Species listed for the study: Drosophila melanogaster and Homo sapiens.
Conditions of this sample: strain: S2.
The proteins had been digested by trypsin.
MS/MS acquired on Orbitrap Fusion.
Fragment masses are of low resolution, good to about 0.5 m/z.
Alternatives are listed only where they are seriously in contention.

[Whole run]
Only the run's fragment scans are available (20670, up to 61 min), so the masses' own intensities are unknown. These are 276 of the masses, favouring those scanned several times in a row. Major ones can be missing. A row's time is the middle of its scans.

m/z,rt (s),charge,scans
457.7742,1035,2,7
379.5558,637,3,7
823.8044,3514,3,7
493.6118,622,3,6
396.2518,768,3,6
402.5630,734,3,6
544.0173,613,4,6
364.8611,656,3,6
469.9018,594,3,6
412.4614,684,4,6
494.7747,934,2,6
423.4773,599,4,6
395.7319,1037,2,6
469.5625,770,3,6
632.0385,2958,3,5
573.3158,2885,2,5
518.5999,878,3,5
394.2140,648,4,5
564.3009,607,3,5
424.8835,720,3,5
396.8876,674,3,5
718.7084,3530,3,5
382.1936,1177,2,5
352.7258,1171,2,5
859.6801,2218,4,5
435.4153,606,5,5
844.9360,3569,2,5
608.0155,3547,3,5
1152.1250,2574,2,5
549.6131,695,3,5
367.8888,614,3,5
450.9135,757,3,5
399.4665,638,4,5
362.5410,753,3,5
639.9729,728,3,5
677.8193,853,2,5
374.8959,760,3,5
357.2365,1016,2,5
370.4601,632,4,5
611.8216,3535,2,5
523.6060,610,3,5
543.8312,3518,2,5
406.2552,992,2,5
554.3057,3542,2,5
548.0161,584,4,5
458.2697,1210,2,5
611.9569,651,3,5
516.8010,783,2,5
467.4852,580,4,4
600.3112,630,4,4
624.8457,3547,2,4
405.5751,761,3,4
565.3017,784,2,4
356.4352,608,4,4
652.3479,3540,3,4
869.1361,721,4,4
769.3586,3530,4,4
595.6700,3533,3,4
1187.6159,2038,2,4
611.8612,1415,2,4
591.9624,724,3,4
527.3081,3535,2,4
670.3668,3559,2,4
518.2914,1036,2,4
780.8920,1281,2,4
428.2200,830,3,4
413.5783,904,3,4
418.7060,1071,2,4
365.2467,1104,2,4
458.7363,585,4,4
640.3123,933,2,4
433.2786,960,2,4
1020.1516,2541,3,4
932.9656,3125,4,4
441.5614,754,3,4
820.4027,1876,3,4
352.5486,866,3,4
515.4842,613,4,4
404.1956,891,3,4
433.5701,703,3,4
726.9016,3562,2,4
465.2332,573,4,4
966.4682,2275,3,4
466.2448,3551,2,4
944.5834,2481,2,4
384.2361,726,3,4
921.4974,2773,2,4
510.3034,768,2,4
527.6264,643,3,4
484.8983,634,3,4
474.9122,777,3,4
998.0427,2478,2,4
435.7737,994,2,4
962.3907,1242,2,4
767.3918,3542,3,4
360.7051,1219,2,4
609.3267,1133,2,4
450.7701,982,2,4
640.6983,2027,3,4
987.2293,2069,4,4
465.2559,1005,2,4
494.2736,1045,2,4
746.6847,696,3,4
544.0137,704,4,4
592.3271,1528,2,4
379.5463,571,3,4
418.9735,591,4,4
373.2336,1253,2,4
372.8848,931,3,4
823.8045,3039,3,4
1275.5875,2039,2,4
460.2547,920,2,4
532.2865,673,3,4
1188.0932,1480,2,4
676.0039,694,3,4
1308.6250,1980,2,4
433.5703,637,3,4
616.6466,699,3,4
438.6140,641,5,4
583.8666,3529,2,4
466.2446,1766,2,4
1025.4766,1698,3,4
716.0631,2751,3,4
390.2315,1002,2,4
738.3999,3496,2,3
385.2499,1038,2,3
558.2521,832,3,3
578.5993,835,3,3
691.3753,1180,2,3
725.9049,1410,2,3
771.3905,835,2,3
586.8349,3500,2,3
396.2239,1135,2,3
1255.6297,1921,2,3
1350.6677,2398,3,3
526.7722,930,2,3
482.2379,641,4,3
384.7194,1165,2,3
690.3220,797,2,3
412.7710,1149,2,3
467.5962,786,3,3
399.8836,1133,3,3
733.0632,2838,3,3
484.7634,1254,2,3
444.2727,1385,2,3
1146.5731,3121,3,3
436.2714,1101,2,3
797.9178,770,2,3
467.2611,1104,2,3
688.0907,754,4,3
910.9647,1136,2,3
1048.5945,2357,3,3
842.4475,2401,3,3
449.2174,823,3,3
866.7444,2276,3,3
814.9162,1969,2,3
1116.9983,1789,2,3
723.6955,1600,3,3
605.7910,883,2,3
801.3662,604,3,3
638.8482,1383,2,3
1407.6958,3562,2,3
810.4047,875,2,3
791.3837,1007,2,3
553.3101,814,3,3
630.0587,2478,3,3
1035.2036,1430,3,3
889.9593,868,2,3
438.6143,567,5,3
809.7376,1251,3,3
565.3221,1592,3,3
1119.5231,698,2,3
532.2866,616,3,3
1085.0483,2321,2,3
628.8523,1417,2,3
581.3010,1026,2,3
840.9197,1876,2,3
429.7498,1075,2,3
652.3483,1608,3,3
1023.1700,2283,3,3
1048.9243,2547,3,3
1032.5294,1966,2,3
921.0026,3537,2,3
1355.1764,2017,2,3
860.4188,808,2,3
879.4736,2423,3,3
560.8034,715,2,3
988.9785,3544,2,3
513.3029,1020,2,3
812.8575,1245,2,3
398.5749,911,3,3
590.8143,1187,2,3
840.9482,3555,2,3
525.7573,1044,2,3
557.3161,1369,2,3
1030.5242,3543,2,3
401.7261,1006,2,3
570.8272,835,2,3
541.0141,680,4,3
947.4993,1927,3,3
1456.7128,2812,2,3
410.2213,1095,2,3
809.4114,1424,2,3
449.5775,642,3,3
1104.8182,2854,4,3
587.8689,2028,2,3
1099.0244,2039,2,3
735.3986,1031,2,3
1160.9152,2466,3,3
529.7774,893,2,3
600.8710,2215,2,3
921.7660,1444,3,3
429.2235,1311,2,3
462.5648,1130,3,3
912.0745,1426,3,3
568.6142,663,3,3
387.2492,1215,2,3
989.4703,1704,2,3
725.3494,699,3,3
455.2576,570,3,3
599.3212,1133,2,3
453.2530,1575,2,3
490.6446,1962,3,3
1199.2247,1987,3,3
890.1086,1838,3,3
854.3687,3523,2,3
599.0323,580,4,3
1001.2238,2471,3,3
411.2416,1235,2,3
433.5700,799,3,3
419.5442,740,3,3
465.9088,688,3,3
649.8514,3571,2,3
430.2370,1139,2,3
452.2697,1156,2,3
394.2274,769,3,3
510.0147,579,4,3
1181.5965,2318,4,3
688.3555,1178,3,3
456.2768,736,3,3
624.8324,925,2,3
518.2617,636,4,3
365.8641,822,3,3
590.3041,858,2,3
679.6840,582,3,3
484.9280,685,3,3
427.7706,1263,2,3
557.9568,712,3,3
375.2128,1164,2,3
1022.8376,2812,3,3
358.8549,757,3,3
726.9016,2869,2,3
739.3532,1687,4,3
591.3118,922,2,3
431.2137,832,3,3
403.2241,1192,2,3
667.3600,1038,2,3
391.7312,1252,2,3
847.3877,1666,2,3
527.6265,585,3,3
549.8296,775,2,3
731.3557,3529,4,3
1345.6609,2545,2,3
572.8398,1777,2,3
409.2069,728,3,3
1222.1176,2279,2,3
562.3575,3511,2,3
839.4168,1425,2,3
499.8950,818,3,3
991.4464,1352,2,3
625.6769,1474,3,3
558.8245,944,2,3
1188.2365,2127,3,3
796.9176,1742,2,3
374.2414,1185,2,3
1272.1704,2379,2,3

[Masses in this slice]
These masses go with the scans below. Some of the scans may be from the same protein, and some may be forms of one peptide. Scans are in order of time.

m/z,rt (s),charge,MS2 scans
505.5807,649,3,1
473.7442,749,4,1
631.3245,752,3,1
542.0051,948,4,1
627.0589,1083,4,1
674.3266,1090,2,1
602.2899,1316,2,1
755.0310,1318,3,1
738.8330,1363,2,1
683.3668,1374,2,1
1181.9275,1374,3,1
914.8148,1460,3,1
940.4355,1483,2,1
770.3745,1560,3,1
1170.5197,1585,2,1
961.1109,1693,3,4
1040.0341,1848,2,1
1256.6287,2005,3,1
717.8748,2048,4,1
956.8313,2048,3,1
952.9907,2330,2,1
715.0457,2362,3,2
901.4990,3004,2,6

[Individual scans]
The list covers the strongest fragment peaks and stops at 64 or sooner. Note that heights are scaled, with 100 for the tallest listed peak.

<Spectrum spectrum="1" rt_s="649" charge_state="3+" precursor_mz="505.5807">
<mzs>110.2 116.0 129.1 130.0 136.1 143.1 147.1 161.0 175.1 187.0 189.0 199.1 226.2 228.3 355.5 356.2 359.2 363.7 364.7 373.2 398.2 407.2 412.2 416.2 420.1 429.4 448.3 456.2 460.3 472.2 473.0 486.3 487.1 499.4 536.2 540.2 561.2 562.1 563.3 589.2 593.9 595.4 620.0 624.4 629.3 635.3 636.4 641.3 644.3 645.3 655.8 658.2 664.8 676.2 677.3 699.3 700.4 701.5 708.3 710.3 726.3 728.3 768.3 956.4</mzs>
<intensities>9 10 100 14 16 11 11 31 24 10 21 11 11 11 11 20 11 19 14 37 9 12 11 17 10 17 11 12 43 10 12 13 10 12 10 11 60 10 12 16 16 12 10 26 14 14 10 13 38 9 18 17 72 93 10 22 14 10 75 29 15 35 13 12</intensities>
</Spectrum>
What each peak is:
  175.1 y1+
  228.3 b2+
  359.2 y3+
  363.7 y6++
  416.2 a4+
  429.4 y7++
  460.3 y4+
  536.2 y9++
  589.2 y5+
  593.9 y10++
  644.3 y11++
  658.2 b6+
  708.3 y12++
  726.3 y6+
Candidate: VKTDVDMHETPSR (0.99)
From: Brahma-associated protein 111kD (Bap111, Q9BIW6)

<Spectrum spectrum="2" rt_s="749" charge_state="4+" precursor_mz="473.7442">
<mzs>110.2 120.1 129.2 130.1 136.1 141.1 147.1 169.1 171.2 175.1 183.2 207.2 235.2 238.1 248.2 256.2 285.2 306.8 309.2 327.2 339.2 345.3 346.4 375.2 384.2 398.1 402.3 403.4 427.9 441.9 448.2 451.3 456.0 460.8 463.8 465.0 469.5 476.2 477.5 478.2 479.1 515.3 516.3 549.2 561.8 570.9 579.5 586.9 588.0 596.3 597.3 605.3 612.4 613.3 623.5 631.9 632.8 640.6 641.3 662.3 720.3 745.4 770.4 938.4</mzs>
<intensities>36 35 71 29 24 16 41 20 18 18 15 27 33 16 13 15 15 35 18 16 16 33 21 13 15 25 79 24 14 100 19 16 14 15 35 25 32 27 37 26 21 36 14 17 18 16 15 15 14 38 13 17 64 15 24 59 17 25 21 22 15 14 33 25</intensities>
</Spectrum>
What each peak is:
  110.2 imm H
  120.1 imm F
  129.2 y1-H2O+
  147.1 y1+
  248.2 y2+
  306.8 y6++
  327.2 y3-H2O+
  339.2 b3+
  345.3 y3+
  384.2 y4-H2O+
  402.3 y4+
  403.4 y4+ M+1
  448.2 a4+
  476.2 b4+
  515.3 y5+
  516.3 y5+ M+1
  561.8 b10++
  586.9 y12++
  596.3 b11-H2O++
  605.3 b11++
  612.4 y6+
  613.3 y6+ M+1
  631.9 b12-H2O++
  720.3 b6+
  770.4 y8+
Candidate: NSHHPFPHPASAPLGPTK (0.99)
From: Mediator of RNA polymerase II transcription subunit 17 (MED17, Q9VEC1)

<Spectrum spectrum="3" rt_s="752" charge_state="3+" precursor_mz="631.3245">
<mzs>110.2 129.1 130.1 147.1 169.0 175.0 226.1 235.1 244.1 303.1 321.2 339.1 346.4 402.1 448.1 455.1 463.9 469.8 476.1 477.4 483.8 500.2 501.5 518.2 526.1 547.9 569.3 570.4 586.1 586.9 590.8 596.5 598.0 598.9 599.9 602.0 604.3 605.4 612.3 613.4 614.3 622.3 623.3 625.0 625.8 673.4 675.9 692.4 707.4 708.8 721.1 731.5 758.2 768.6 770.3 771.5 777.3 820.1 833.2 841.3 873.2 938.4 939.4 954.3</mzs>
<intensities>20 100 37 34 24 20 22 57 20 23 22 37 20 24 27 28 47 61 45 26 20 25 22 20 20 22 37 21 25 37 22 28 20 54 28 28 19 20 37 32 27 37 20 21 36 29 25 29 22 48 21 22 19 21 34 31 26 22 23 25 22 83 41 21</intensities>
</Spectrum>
The same neutral mass as scan 2, at another charge and at about the same time. Recurring here: that scan's b3+, b4+, b11++, y1+, y4+, y6+, y8+ and y12++.
What each peak is:
  129.1 y1-H2O+
  147.1 y1+
  339.1 b3+
  402.1 y4+
  448.1 a4+
  469.8 y10++
  476.1 b4+
  526.1 b9++
  586.9 y12++
  605.4 b11++
  612.3 y6+
  708.8 y14++
  770.3 y8+
  777.3 y15++
  841.3 y9+
  938.4 y10+
  939.4 y10+ M+1
  954.3 b8+
Candidate: NSHHPFPHPASAPLGPTK (0.98)
From: Mediator of RNA polymerase II transcription subunit 17 (MED17, Q9VEC1)

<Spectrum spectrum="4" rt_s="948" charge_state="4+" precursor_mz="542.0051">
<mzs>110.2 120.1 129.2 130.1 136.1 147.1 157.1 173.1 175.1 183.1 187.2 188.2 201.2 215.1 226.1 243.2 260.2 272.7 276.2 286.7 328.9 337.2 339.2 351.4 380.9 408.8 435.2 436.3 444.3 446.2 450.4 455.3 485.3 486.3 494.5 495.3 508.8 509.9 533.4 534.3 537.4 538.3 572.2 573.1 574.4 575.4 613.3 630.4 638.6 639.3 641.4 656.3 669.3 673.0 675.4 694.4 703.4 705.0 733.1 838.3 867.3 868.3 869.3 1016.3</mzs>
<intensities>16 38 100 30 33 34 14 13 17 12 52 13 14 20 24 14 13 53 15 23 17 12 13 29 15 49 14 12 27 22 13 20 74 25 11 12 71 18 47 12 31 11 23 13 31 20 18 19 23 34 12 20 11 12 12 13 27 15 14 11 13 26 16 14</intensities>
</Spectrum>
What each peak is:
  110.2 imm H
  120.1 imm F
  129.2 y1-H2O+
  136.1 imm Y
  147.1 y1+
  243.2 y2-NH3+ or y4++
  260.2 y2+
  286.7 b4++
  351.4 b5++
  380.9 y6++
  408.8 b6++
  435.2 b3+
  444.3 b7++
  485.3 y4+
  486.3 y4+ M+1
  508.8 b8++
  537.4 parent-H2O++++
  572.2 b4+
  574.4 b9++
  613.3 y5+
  675.4 y11++
  694.4 b11-H2O++
  703.4 b11++
  733.1 y12++
  1016.3 b8+
Candidate: YRDHEDAEMEEFKPQIK (0.99)
From: LD23187p (Dmel\CG6686, Q95TU2)

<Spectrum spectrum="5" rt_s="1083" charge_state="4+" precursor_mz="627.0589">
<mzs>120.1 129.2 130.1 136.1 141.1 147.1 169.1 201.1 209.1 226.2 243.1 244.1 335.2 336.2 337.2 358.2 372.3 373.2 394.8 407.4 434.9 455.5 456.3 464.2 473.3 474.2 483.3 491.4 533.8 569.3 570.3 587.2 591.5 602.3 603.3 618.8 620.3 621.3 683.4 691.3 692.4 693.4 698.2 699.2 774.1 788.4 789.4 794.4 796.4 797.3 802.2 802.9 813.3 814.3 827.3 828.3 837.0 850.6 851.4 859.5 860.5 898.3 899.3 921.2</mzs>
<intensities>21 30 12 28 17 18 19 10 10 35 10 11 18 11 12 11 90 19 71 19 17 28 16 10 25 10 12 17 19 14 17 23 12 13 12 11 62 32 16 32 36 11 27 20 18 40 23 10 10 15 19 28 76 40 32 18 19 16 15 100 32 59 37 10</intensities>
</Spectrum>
What each peak is:
  120.1 imm F
  136.1 imm Y
  147.1 y1+
  243.1 b2+
  358.2 b3+
  372.3 y3+
  373.2 y3+ M+1
  394.8 y7++
  473.3 y4+
  474.2 y4+ M+1
  570.3 y15+++ or b5-NH3+
  587.2 b5+
  602.3 y5-H2O+
  618.8 y11++
  620.3 y5+
  621.3 y5+ M+1
  683.4 b12-H2O++
  691.3 y6+
  692.4 b12++
  774.1 b13++
  788.4 y7+
  789.4 y7+ M+1
  797.3 b7+
  859.5 b15++
Candidate: NKDQTPIFTHSNYGNPAFTPQK (0.99)
From: Brahma-associated protein 111kD (Bap111, Q9BIW6)

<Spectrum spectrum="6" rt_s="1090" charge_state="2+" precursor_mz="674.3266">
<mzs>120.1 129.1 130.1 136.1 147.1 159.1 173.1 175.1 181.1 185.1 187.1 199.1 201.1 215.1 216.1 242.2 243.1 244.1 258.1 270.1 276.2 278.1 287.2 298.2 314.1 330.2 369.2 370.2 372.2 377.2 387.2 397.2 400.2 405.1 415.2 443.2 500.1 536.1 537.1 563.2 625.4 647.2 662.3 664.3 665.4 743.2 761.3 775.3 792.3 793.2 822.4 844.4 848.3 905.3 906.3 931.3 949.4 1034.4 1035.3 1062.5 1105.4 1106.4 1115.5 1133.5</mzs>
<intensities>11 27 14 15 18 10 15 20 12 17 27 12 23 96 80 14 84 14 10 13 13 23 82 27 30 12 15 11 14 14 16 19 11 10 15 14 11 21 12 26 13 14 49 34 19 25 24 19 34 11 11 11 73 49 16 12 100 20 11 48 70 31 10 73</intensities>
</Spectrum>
What each peak is:
  129.1 y1-H2O+
  147.1 y1+
  215.1 a2+
  243.1 b2+
  258.1 y2-H2O+
  276.2 y2+
  314.1 b3+
  387.2 y3-H2O+
  405.1 y3+
  415.2 a4+
  443.2 b4+
  536.1 y4+
  647.2 y5-NH3+
  664.3 y5+
  775.3 y6-NH3+
  792.3 y6+
  793.2 y6+ M+1
  905.3 y7+
  906.3 y7+ M+1
  1034.4 y8+
  1035.3 y8+ M+1
  1105.4 y9+
  1106.4 y9+ M+1
Candidate: LEAELQQMEEK (0.99)
From: Brahma-associated protein 111kD (Bap111, Q9BIW6)

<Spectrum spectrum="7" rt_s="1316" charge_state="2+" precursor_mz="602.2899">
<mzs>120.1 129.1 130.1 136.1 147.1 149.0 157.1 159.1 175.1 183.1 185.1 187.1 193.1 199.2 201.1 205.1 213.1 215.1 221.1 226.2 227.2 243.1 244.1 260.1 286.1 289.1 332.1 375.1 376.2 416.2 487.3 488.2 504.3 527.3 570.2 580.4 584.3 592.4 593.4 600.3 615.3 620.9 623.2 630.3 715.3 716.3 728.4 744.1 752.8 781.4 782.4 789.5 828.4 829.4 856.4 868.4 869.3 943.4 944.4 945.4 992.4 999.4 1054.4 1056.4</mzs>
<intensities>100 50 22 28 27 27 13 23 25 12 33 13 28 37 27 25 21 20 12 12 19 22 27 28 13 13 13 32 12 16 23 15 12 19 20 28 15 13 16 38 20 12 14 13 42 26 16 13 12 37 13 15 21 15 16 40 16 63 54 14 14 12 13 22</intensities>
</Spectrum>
What each peak is:
  129.1 y1-H2O+
  147.1 y1+
  187.1 b2-H2O+
  205.1 b2+
  593.4 parent-H2O++
  623.2 y5+
  728.4 b7+
  781.4 y7+
  782.4 y7+ M+1
  868.4 y8+
  869.3 y8+ M+1
  999.4 y9+
  1056.4 y10+
Candidate: FGMSGTFEVTK (0.99)
From: Mediator of RNA polymerase II transcription subunit 17 (MED17, Q9VEC1)

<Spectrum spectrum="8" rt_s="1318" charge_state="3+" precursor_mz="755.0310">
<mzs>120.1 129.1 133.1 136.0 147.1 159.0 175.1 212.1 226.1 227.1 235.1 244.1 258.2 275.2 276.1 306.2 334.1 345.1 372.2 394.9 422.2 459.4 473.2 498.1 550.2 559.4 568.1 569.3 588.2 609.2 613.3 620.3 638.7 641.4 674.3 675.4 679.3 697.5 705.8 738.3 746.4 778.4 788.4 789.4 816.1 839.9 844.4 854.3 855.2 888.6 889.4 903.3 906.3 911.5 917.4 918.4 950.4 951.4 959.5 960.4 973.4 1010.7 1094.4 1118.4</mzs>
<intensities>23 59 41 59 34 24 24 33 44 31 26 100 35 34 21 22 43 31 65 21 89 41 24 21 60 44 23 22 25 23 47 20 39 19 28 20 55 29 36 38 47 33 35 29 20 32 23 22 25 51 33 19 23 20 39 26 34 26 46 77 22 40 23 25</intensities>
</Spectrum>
Against scan 5, the neutral mass is about 242.14 Da lighter. Recurring here: scan 5's y1+, y3+, y4+, y5+, y7+ and y7++. Moved by the same mass, divided by the ion's charge: that scan's b5+ to 345.1 (b3+ here), b15++ to 738.3 (b13++ here).
What each peak is:
  120.1 imm F
  129.1 y1-H2O+
  136.0 imm Y
  147.1 y1+
  226.1 b2-H2O+
  244.1 b2+
  275.2 y2+
  345.1 b3+
  372.2 y3+
  394.9 y7++
  473.2 y4+
  620.3 y5+
  738.3 b13++
  788.4 y7+
  855.2 y15++
  911.5 y16++
  959.5 y9+
  960.4 y17++
  1010.7 y18++
Candidate: DQTPIFTHSNYGNPAFTPQK (0.99)
From: Brahma-associated protein 111kD (Bap111, Q9BIW6)

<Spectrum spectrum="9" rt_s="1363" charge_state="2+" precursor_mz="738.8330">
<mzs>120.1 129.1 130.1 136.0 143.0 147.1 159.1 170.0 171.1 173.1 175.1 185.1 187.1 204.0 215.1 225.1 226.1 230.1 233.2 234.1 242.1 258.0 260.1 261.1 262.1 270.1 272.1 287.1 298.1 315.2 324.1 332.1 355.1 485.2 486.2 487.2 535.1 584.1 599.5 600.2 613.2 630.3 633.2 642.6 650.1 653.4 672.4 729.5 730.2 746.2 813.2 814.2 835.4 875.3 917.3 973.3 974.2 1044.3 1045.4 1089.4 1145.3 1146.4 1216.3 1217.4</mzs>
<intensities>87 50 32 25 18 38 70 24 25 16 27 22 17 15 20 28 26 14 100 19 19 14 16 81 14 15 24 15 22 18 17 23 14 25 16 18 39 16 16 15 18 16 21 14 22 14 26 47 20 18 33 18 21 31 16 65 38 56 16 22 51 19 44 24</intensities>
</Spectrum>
What each peak is:
  136.0 imm Y
  159.1 imm W
  175.1 y1+
  233.2 a2+
  261.1 b2+
  332.1 b3+
  487.2 y7++ or b5-NH3+
  535.1 y4+
  633.2 y5-NH3+
  650.1 y5+
  729.5 parent-H2O++
  813.2 y6+
  814.2 y6+ M+1
  973.3 y7+
  974.2 y7+ M+1
  1044.3 y8+
  1045.4 y8+ M+1
  1145.3 y9+
  1146.4 y9+ M+1
  1216.3 y10+
  1217.4 y10+ M+1
Candidate: FLATAC(cam)YDSSWR (0.99)
From: SD09427p (U4-U6-60K, Q9VVI0)

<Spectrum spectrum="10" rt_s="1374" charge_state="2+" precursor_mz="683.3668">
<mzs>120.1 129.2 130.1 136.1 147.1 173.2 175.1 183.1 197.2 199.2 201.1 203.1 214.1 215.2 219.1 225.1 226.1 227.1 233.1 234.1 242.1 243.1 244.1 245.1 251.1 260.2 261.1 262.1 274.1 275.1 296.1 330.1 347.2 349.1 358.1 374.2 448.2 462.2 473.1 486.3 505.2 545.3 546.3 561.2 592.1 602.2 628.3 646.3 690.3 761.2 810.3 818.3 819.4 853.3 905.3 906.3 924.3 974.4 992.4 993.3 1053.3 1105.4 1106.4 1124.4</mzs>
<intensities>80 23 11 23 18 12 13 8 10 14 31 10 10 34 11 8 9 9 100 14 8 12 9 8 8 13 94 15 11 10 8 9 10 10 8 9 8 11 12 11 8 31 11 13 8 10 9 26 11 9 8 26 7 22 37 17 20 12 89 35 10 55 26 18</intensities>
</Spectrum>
What each peak is:
  147.1 y1+
  233.1 a2+
  242.1 y2-H2O+
  243.1 b2-H2O+ or y2-NH3+
  260.2 y2+
  261.1 b2+
  330.1 y3-NH3+
  347.2 y3+
  374.2 b3+
  448.2 y4+
  545.3 y5+
  546.3 y5+ M+1
  628.3 y6-H2O+
  646.3 y6+
  761.2 y7+
  818.3 y8+
  819.4 y8+ M+1
  905.3 y9+
  906.3 y9+ M+1
  974.4 y10-H2O+
  992.4 y10+
  993.3 y10+ M+1
  1105.4 y11+
Candidate: FLISSGDTPTSLK (0.99)
From: Ankyrin repeat and LEM domain-containing protein 2 homolog (Ankle2, Q8MQX9)

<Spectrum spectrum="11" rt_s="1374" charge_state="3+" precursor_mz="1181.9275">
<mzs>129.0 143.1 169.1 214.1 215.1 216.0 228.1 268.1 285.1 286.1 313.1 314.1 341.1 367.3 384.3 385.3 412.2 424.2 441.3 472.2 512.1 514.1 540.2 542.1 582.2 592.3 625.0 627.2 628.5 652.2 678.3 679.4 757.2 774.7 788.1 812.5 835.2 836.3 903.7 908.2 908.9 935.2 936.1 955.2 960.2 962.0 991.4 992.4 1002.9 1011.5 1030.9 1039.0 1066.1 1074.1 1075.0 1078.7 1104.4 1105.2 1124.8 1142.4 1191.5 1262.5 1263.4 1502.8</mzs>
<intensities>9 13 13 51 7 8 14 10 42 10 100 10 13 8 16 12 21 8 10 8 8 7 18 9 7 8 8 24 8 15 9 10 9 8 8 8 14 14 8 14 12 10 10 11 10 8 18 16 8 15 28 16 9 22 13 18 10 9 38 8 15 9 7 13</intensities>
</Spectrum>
What each peak is:
  143.1 b2+
  214.1 b3+
  285.1 a4+
  313.1 b4+
  412.2 b5+
  540.2 b6+
  627.2 b7+
  908.2 y20++
  991.4 y11+
  1030.9 y23++
  1074.1 y24++
  1124.8 y25++
  1191.5 y13+
  1262.5 y14+
  1263.4 y14+ M+1
  1502.8 y32++
Candidate: AAAVVQSQGQLQDTSGSTGSSALHASLGVGSTSLGASR (0.90)
From: Ankyrin repeat and LEM domain-containing protein 2 homolog (Ankle2, Q8MQX9)

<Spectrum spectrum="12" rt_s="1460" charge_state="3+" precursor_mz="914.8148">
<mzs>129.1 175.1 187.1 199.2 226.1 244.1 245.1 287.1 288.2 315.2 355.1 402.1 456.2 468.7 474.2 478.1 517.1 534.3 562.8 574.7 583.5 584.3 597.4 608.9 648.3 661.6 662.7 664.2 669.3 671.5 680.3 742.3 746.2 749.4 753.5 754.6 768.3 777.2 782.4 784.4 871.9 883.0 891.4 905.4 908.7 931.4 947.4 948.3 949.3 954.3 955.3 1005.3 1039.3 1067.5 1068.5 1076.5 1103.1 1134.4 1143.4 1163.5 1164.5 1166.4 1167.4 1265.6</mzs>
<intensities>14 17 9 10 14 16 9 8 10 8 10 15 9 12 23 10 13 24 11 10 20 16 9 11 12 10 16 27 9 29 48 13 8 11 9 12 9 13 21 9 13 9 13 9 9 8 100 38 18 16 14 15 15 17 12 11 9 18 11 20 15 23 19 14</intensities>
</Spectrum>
What each peak is:
  175.1 y1+
  226.1 b2-H2O+
  244.1 b2+
  288.2 y2+
  474.2 y9++
  534.3 b10++
  648.3 y6+
  749.4 y7+
  768.3 b7+
  908.7 parent-H2O+++
  947.4 y9+
  948.3 y9+ M+1
  954.3 b9+
  1067.5 b10+
  1068.5 b10+ M+1
  1076.5 y10+
  1163.5 y11+
  1164.5 y11+ M+1
  1166.4 b11+
  1167.4 b11+ M+1
  1265.6 b12+
Candidate: SRPGQLESVLVVGEGASEPTTSATTLR (0.99)
From: choline-phosphate cytidylyltransferase (Pcyt1, Q7K4C7)

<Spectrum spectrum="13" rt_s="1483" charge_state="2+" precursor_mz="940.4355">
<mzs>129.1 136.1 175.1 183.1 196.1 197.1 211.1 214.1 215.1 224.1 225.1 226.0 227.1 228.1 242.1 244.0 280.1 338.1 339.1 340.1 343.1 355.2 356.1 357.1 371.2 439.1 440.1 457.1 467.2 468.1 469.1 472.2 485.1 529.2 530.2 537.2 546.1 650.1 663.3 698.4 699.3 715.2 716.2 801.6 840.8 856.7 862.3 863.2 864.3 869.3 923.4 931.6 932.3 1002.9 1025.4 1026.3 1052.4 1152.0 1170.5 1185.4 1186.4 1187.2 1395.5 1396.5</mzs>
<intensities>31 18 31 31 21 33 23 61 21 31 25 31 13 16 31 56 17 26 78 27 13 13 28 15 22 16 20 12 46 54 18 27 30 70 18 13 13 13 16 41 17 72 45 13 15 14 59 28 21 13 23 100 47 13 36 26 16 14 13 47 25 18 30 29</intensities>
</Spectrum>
What each peak is:
  136.1 imm Y
  175.1 y1+
  214.1 a2+
  224.1 b2-H2O+
  242.1 b2+
  338.1 b3-H2O+
  339.1 b3-NH3+
  356.1 b3+
  457.1 a4+
  467.2 b4-H2O+
  468.1 b4-NH3+
  469.1 b4-NH3+ M+1
  472.2 y4+
  485.1 b4+
  529.2 y5+
  530.2 y5+ M+1
  698.4 y12++
  715.2 y7+
  862.3 y8+
  863.2 y8+ M+1
  931.6 parent-H2O++
  1025.4 y9+
  1026.3 y9+ M+1
  1185.4 y10+
  1186.4 y10+ M+1
  1395.5 y12+
  1396.5 y12+ M+1
Candidate: QLNEPIC(cam)YFGEGPAER (0.99)
From: SD09427p (U4-U6-60K, Q9VVI0)

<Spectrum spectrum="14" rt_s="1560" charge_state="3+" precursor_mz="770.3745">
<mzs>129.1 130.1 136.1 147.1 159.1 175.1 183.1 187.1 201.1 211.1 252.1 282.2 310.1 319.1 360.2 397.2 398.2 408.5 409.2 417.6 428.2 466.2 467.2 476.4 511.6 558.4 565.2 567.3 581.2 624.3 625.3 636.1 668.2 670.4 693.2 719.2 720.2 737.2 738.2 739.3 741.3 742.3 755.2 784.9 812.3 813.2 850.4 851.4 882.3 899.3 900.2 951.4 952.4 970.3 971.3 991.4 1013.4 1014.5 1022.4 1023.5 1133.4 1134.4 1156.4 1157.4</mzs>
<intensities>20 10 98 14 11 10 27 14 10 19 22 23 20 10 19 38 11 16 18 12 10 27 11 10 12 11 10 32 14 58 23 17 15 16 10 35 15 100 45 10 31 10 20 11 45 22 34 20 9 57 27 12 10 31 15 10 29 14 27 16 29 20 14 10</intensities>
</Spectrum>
What each peak is:
  175.1 y1+
  319.1 y3+
  466.2 y4+
  467.2 y4+ M+1
  476.4 b9++
  581.2 y5+
  668.2 y6+
  670.4 b6+ or b13++
  737.2 y7-H2O+
  738.2 y7-H2O+ M+1
  741.3 b7+
  742.3 b7+ M+1
  755.2 y7+
  784.9 y16++
  812.3 y8+
  813.2 y8+ M+1
  899.3 y9+
  900.2 y9+ M+1
  951.4 b9+
  970.3 y10+
  971.3 y10+ M+1
  1022.4 b10+
  1023.5 b10+ M+1
  1156.4 y12+
  1157.4 y12+ M+1
Candidate: LKAEDLAPLAMGEASGSSDFGSR (0.99)
From: LD23187p (Dmel\CG6686, Q95TU2)

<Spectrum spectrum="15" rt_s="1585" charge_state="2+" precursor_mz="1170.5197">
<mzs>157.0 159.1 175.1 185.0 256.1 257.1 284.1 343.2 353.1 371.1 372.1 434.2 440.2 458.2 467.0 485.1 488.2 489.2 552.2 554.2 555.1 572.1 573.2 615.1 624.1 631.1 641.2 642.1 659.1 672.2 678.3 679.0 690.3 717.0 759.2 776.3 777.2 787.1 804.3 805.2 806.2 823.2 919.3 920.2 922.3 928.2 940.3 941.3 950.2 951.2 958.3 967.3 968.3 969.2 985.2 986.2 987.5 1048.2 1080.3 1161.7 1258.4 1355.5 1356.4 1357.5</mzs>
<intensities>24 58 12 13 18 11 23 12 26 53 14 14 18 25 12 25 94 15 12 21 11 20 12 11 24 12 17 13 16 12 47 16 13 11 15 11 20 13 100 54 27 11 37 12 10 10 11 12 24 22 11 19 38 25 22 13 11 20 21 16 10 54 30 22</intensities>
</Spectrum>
What each peak is:
  157.0 a2+ or y1-H2O+
  159.1 imm W
  175.1 y1+
  185.0 b2+
  343.2 a3+
  353.1 b3-H2O+
  371.1 b3+
  372.1 b3+ M+1
  440.2 b4-H2O+
  458.2 b4+
  488.2 y4+
  489.2 y4+ M+1
  554.2 b5-H2O+
  572.1 b5+
  631.1 a6+
  641.2 b6-H2O+
  659.1 b6+
  678.3 y12++
  804.3 y7+
  805.2 y7+ M+1
  919.3 y8+
  920.2 y8+ M+1
  967.3 b8-H2O+
  968.3 b8-NH3+
  969.2 b8-NH3+ M+1
  985.2 b8+
  986.2 b8+ M+1
  1048.2 y9+
  1161.7 parent-H2O++
  1258.4 y11+
  1355.5 y12+
  1356.4 y12+ M+1
Candidate: SPWSNSYYPPLEDGQMPSER (0.99)
From: F-actin-capping protein subunit beta (cpb, P48603)

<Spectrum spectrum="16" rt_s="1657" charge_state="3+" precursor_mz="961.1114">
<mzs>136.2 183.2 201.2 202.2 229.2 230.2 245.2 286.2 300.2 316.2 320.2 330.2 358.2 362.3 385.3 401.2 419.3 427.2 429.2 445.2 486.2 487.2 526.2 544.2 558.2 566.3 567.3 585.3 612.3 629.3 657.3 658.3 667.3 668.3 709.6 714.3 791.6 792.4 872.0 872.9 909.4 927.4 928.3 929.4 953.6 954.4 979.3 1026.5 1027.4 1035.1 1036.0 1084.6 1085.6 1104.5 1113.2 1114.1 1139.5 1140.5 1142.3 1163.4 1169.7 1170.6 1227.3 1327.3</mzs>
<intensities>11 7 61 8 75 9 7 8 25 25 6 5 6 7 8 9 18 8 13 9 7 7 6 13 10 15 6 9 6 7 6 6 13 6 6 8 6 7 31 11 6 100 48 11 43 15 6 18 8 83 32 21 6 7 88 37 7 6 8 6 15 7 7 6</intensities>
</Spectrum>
What each peak is: no ion series assigned
Candidate: unassigned

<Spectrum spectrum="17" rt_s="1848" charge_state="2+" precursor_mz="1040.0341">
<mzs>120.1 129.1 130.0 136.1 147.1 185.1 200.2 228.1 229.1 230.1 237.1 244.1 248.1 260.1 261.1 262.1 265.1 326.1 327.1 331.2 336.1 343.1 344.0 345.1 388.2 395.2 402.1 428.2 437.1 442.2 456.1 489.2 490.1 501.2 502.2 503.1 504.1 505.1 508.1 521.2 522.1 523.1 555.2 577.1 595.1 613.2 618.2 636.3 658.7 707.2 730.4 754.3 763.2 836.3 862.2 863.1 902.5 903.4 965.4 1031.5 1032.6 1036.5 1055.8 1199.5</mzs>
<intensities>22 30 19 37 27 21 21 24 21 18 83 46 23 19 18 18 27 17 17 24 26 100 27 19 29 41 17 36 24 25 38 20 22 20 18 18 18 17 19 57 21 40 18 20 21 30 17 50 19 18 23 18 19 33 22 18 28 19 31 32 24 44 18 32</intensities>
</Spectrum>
What each peak is:
  129.1 y1-H2O+
  136.1 imm Y
  147.1 y1+
  260.1 y2+
  326.1 b3-NH3+
  331.2 y3+
  343.1 b3+
  388.2 y4+
  428.2 a4+
  456.1 b4+
  501.2 y5+
  555.2 b5+
  730.4 y8+
  754.3 b7-NH3+
  902.5 y10+
  903.4 y10+ M+1
  1031.5 y11+
  1032.6 y11+ M+1
Candidate: LDNIVTDNYETASAAIGALK (0.99)
From: Structural maintenance of chromosomes protein (glu, Q9U6I2)

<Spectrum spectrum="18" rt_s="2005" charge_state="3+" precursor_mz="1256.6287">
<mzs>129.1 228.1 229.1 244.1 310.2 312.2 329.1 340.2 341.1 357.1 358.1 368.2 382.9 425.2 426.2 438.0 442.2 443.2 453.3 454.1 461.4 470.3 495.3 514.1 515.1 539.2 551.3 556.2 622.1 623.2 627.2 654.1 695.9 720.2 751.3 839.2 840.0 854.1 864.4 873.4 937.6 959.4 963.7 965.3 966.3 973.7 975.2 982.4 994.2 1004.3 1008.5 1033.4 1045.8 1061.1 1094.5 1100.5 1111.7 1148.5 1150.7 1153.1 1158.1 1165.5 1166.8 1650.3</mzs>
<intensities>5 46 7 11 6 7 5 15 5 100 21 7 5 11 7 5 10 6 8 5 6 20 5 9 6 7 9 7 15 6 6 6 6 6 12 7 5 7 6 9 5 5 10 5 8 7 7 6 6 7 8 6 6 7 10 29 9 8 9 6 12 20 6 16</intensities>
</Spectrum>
What each peak is:
  129.1 y1-H2O+
  228.1 b2+
  310.2 y2+
  329.1 a3+
  340.2 b3-NH3+
  357.1 b3+
  358.1 b3+ M+1
  442.2 a4+
  453.3 b4-NH3+
  470.3 b4+
  551.3 y4+
  622.1 y5+
  623.2 y5+ M+1
  751.3 y6+
  864.4 y7+
  966.3 b9-NH3+
  1094.5 y9+
  1100.5 y29+++
  1148.5 y10-NH3+
  1165.5 y10+
  1650.3 y29++
Candidate: LNEIPGETEPQAPLKELNEEELEAETLEALQYK (0.90)
From: Structural maintenance of chromosomes protein (glu, Q9U6I2)

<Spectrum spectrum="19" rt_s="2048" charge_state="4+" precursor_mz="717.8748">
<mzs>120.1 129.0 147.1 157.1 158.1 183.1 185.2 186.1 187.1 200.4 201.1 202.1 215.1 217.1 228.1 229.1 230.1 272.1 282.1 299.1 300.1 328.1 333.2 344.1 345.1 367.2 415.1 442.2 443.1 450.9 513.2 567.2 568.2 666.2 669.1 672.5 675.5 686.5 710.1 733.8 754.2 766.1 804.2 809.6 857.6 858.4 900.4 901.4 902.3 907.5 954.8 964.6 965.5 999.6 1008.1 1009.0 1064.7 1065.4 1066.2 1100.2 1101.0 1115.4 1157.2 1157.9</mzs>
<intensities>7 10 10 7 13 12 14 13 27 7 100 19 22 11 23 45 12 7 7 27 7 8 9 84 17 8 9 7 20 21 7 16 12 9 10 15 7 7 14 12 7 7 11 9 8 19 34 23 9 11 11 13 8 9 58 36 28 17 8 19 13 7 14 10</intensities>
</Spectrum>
What each peak is:
  129.0 y1-H2O+
  147.1 y1+
  201.1 a2+
  229.1 b2+
  333.2 y2+
  344.1 b3+
  415.1 a4+
  443.1 b4+
  450.9 y7++
  567.2 y4+
  666.2 y5+
  672.5 y17+++
  686.5 y11++
  710.1 y18+++
  733.8 y19+++
  809.6 y21+++
  900.4 y7+
  901.4 y7+ M+1
  907.5 y15++
  964.6 y16++
  1008.1 y17++
  1064.7 y18++
  1100.2 y19++
  1157.2 y20++
Candidate: DLDVLNALSNVDIDKETLPHVYAWK (0.99)
From: Ankyrin repeat and LEM domain-containing protein 2 homolog (Ankle2, Q8MQX9)

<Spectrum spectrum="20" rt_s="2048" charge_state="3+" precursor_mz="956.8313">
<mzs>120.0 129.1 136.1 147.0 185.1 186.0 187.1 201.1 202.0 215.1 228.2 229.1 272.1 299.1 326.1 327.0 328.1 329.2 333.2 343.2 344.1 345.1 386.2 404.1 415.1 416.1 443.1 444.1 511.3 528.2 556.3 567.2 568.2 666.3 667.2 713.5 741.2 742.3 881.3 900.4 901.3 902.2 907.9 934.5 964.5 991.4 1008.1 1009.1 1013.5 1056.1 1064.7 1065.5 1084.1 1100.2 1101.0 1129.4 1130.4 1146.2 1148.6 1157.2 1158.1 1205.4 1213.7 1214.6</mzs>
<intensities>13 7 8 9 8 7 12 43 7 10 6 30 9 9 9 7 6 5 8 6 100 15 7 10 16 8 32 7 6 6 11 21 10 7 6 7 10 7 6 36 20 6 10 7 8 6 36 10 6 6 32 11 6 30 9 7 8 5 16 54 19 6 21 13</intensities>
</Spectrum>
Same neutral mass as scan 19, at another charge and at about the same time. The peaks in common include scan 19's y5+, y7+, y15++, y16++, y17++, y18++, y19++ and y20++.
What each peak is:
  136.1 imm Y
  147.0 y1+
  201.1 a2+
  229.1 b2+
  326.1 b3-H2O+
  333.2 y2+
  344.1 b3+
  386.2 y3-H2O+
  404.1 y3+
  415.1 a4+
  443.1 b4+
  444.1 b4+ M+1
  556.3 b5+
  567.2 y4+
  568.2 y4+ M+1
  666.3 y5+
  741.2 b7+
  900.4 y7+
  901.3 y7+ M+1
  907.9 y15++
  964.5 y16++
  1008.1 y17++
  1013.5 y8+
  1064.7 y18++
  1100.2 y19++
  1157.2 y20++
  1213.7 y21++
Candidate: DLDVLNALSNVDIDKETLPHVYAWK (0.99)
From: Ankyrin repeat and LEM domain-containing protein 2 homolog (Ankle2, Q8MQX9)

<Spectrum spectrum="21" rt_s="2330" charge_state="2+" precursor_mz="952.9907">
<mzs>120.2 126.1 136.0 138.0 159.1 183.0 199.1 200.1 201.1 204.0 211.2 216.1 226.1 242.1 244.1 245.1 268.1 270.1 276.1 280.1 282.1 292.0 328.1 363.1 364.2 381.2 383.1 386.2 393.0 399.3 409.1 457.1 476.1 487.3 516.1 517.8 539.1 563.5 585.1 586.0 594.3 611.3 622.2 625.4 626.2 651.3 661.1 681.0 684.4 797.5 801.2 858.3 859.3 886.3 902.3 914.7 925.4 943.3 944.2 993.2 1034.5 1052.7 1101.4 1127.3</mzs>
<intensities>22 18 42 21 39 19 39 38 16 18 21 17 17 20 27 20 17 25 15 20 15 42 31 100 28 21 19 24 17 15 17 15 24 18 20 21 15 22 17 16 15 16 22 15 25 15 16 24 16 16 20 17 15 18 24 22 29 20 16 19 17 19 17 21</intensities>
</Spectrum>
What each peak is:
  159.1 imm W
  292.0 b2+
  363.1 b3+
  364.2 b3+ M+1
  476.1 b4+
  902.3 b8+
  1101.4 b10+
Candidate: YQALPTEVAQWAQSSLI (0.90)
From: Origin recognition complex subunit 4 (Orc4, Q9W102)

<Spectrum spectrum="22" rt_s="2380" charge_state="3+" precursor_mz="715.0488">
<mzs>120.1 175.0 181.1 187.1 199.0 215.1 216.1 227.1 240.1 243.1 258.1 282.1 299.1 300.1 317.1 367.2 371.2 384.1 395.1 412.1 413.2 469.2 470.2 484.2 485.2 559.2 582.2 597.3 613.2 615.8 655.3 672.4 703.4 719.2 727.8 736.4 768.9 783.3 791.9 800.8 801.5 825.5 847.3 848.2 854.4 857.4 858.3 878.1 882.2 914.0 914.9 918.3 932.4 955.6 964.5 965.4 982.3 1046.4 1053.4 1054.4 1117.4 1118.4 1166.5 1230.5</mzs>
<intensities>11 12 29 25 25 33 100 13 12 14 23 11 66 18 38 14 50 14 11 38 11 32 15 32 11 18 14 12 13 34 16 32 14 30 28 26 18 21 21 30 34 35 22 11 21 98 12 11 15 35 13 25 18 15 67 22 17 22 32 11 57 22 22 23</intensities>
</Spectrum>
What each peak is:
  120.1 imm F
  175.0 y1+
  199.0 b2-NH3+
  216.1 b2+
  299.1 b3-H2O+
  317.1 b3+
  412.1 b4-H2O+
  469.2 y3+
  559.2 y9++
  582.2 y4+
  613.2 b11++
  615.8 y10++
  655.3 b6-NH3+
  672.4 b6+ or y11++
  719.2 y5+
  736.4 y12++
  783.3 b7-NH3+
  800.8 y13++
  847.3 y6+
  848.2 y6+ M+1
  857.4 y14++
  914.0 y15++
  918.3 y7+
  955.6 y16-H2O++
  964.5 y16++
  1046.4 y8+
  1117.4 y9+
  1118.4 y9+ M+1
  1230.5 y10+
Candidate: SQTILEQIIAQAQHIFM(ox)R (0.99)
From: Mediator of RNA polymerase II transcription subunit 17 (MED17, Q9VEC1)

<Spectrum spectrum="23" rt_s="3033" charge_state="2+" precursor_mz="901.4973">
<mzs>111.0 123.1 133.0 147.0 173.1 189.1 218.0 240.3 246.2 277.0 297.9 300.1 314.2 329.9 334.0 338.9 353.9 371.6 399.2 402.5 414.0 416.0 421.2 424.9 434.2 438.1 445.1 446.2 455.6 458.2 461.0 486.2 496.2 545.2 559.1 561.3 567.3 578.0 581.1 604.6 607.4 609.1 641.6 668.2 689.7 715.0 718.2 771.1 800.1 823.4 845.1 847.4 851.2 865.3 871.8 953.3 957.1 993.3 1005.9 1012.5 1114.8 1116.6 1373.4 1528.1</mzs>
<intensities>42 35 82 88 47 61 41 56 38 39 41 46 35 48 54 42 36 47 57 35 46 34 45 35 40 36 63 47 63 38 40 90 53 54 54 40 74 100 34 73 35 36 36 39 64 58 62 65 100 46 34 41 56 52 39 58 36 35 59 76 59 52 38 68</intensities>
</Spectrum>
What each peak is: no ion series assigned
Candidate: no peptide assigned

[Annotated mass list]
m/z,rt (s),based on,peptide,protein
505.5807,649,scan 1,VKTDVDMHETPSR,Bap111
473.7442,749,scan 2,NSHHPFPHPASAPLGPTK,MED17
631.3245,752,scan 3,NSHHPFPHPASAPLGPTK,MED17
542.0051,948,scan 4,YRDHEDAEMEEFKPQIK,LD23187p (Q95TU2)
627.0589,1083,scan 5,NKDQTPIFTHSNYGNPAFTPQK,Bap111
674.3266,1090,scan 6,LEAELQQMEEK,Bap111
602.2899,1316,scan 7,FGMSGTFEVTK,MED17
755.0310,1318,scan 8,DQTPIFTHSNYGNPAFTPQK,Bap111
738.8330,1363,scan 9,FLATAC(cam)YDSSWR,U4-U6-60K
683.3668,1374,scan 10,FLISSGDTPTSLK,Ankle2
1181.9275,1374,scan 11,AAAVVQSQGQLQDTSGSTGSSALHASLGVGSTSLGASR,Ankle2
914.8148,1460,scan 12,SRPGQLESVLVVGEGASEPTTSATTLR,Pcyt1
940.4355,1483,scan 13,QLNEPIC(cam)YFGEGPAER,U4-U6-60K
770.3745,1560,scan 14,LKAEDLAPLAMGEASGSSDFGSR,LD23187p (Q95TU2)
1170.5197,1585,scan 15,SPWSNSYYPPLEDGQMPSER,cpb
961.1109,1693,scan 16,not assigned,-
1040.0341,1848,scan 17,LDNIVTDNYETASAAIGALK,glu
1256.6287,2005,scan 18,LNEIPGETEPQAPLKELNEEELEAETLEALQYK,glu
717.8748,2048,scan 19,DLDVLNALSNVDIDKETLPHVYAWK,Ankle2
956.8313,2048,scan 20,DLDVLNALSNVDIDKETLPHVYAWK,Ankle2
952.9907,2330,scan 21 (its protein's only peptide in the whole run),YQALPTEVAQWAQSSLI,Orc4 (rests on one peptide)
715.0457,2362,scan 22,SQTILEQIIAQAQHIFM(ox)R,MED17
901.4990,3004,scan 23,not assigned,-

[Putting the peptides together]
- Scans 1, 5, 6 and 8: 4 peptides of Brahma-associated protein 111kD (Bap111, Q9BIW6). These scans cover residues 46-67, 172-184 and 266-276 of its 749 residues.
- Scans 2, 3, 7 and 22: 3 peptides of Mediator of RNA polymerase II transcription subunit 17 (MED17, Q9VEC1). These scans cover residues 199-209, 378-395 and 416-433 of its 642 residues.
- Scans 4 and 14: 2 peptides of LD23187p (Dmel\CG6686, Q95TU2). These scans cover residues 604-626 and 630-646 of its 970 residues.
- Scans 9 and 13: 2 peptides of SD09427p (U4-U6-60K, Q9VVI0). These scans cover residues 143-158 and 367-378 of its 553 residues.
- Scans 10, 11, 19 and 20: 3 peptides of Ankyrin repeat and LEM domain-containing protein 2 homolog (Ankle2, Q8MQX9). These scans cover residues 261-273, 885-922 and 1002-1026 of its 1174 residues.
- Scans 17 and 18: 2 peptides of Structural maintenance of chromosomes protein (glu, Q9U6I2). These scans cover residues 645-664 and 1058-1090 of its 1409 residues.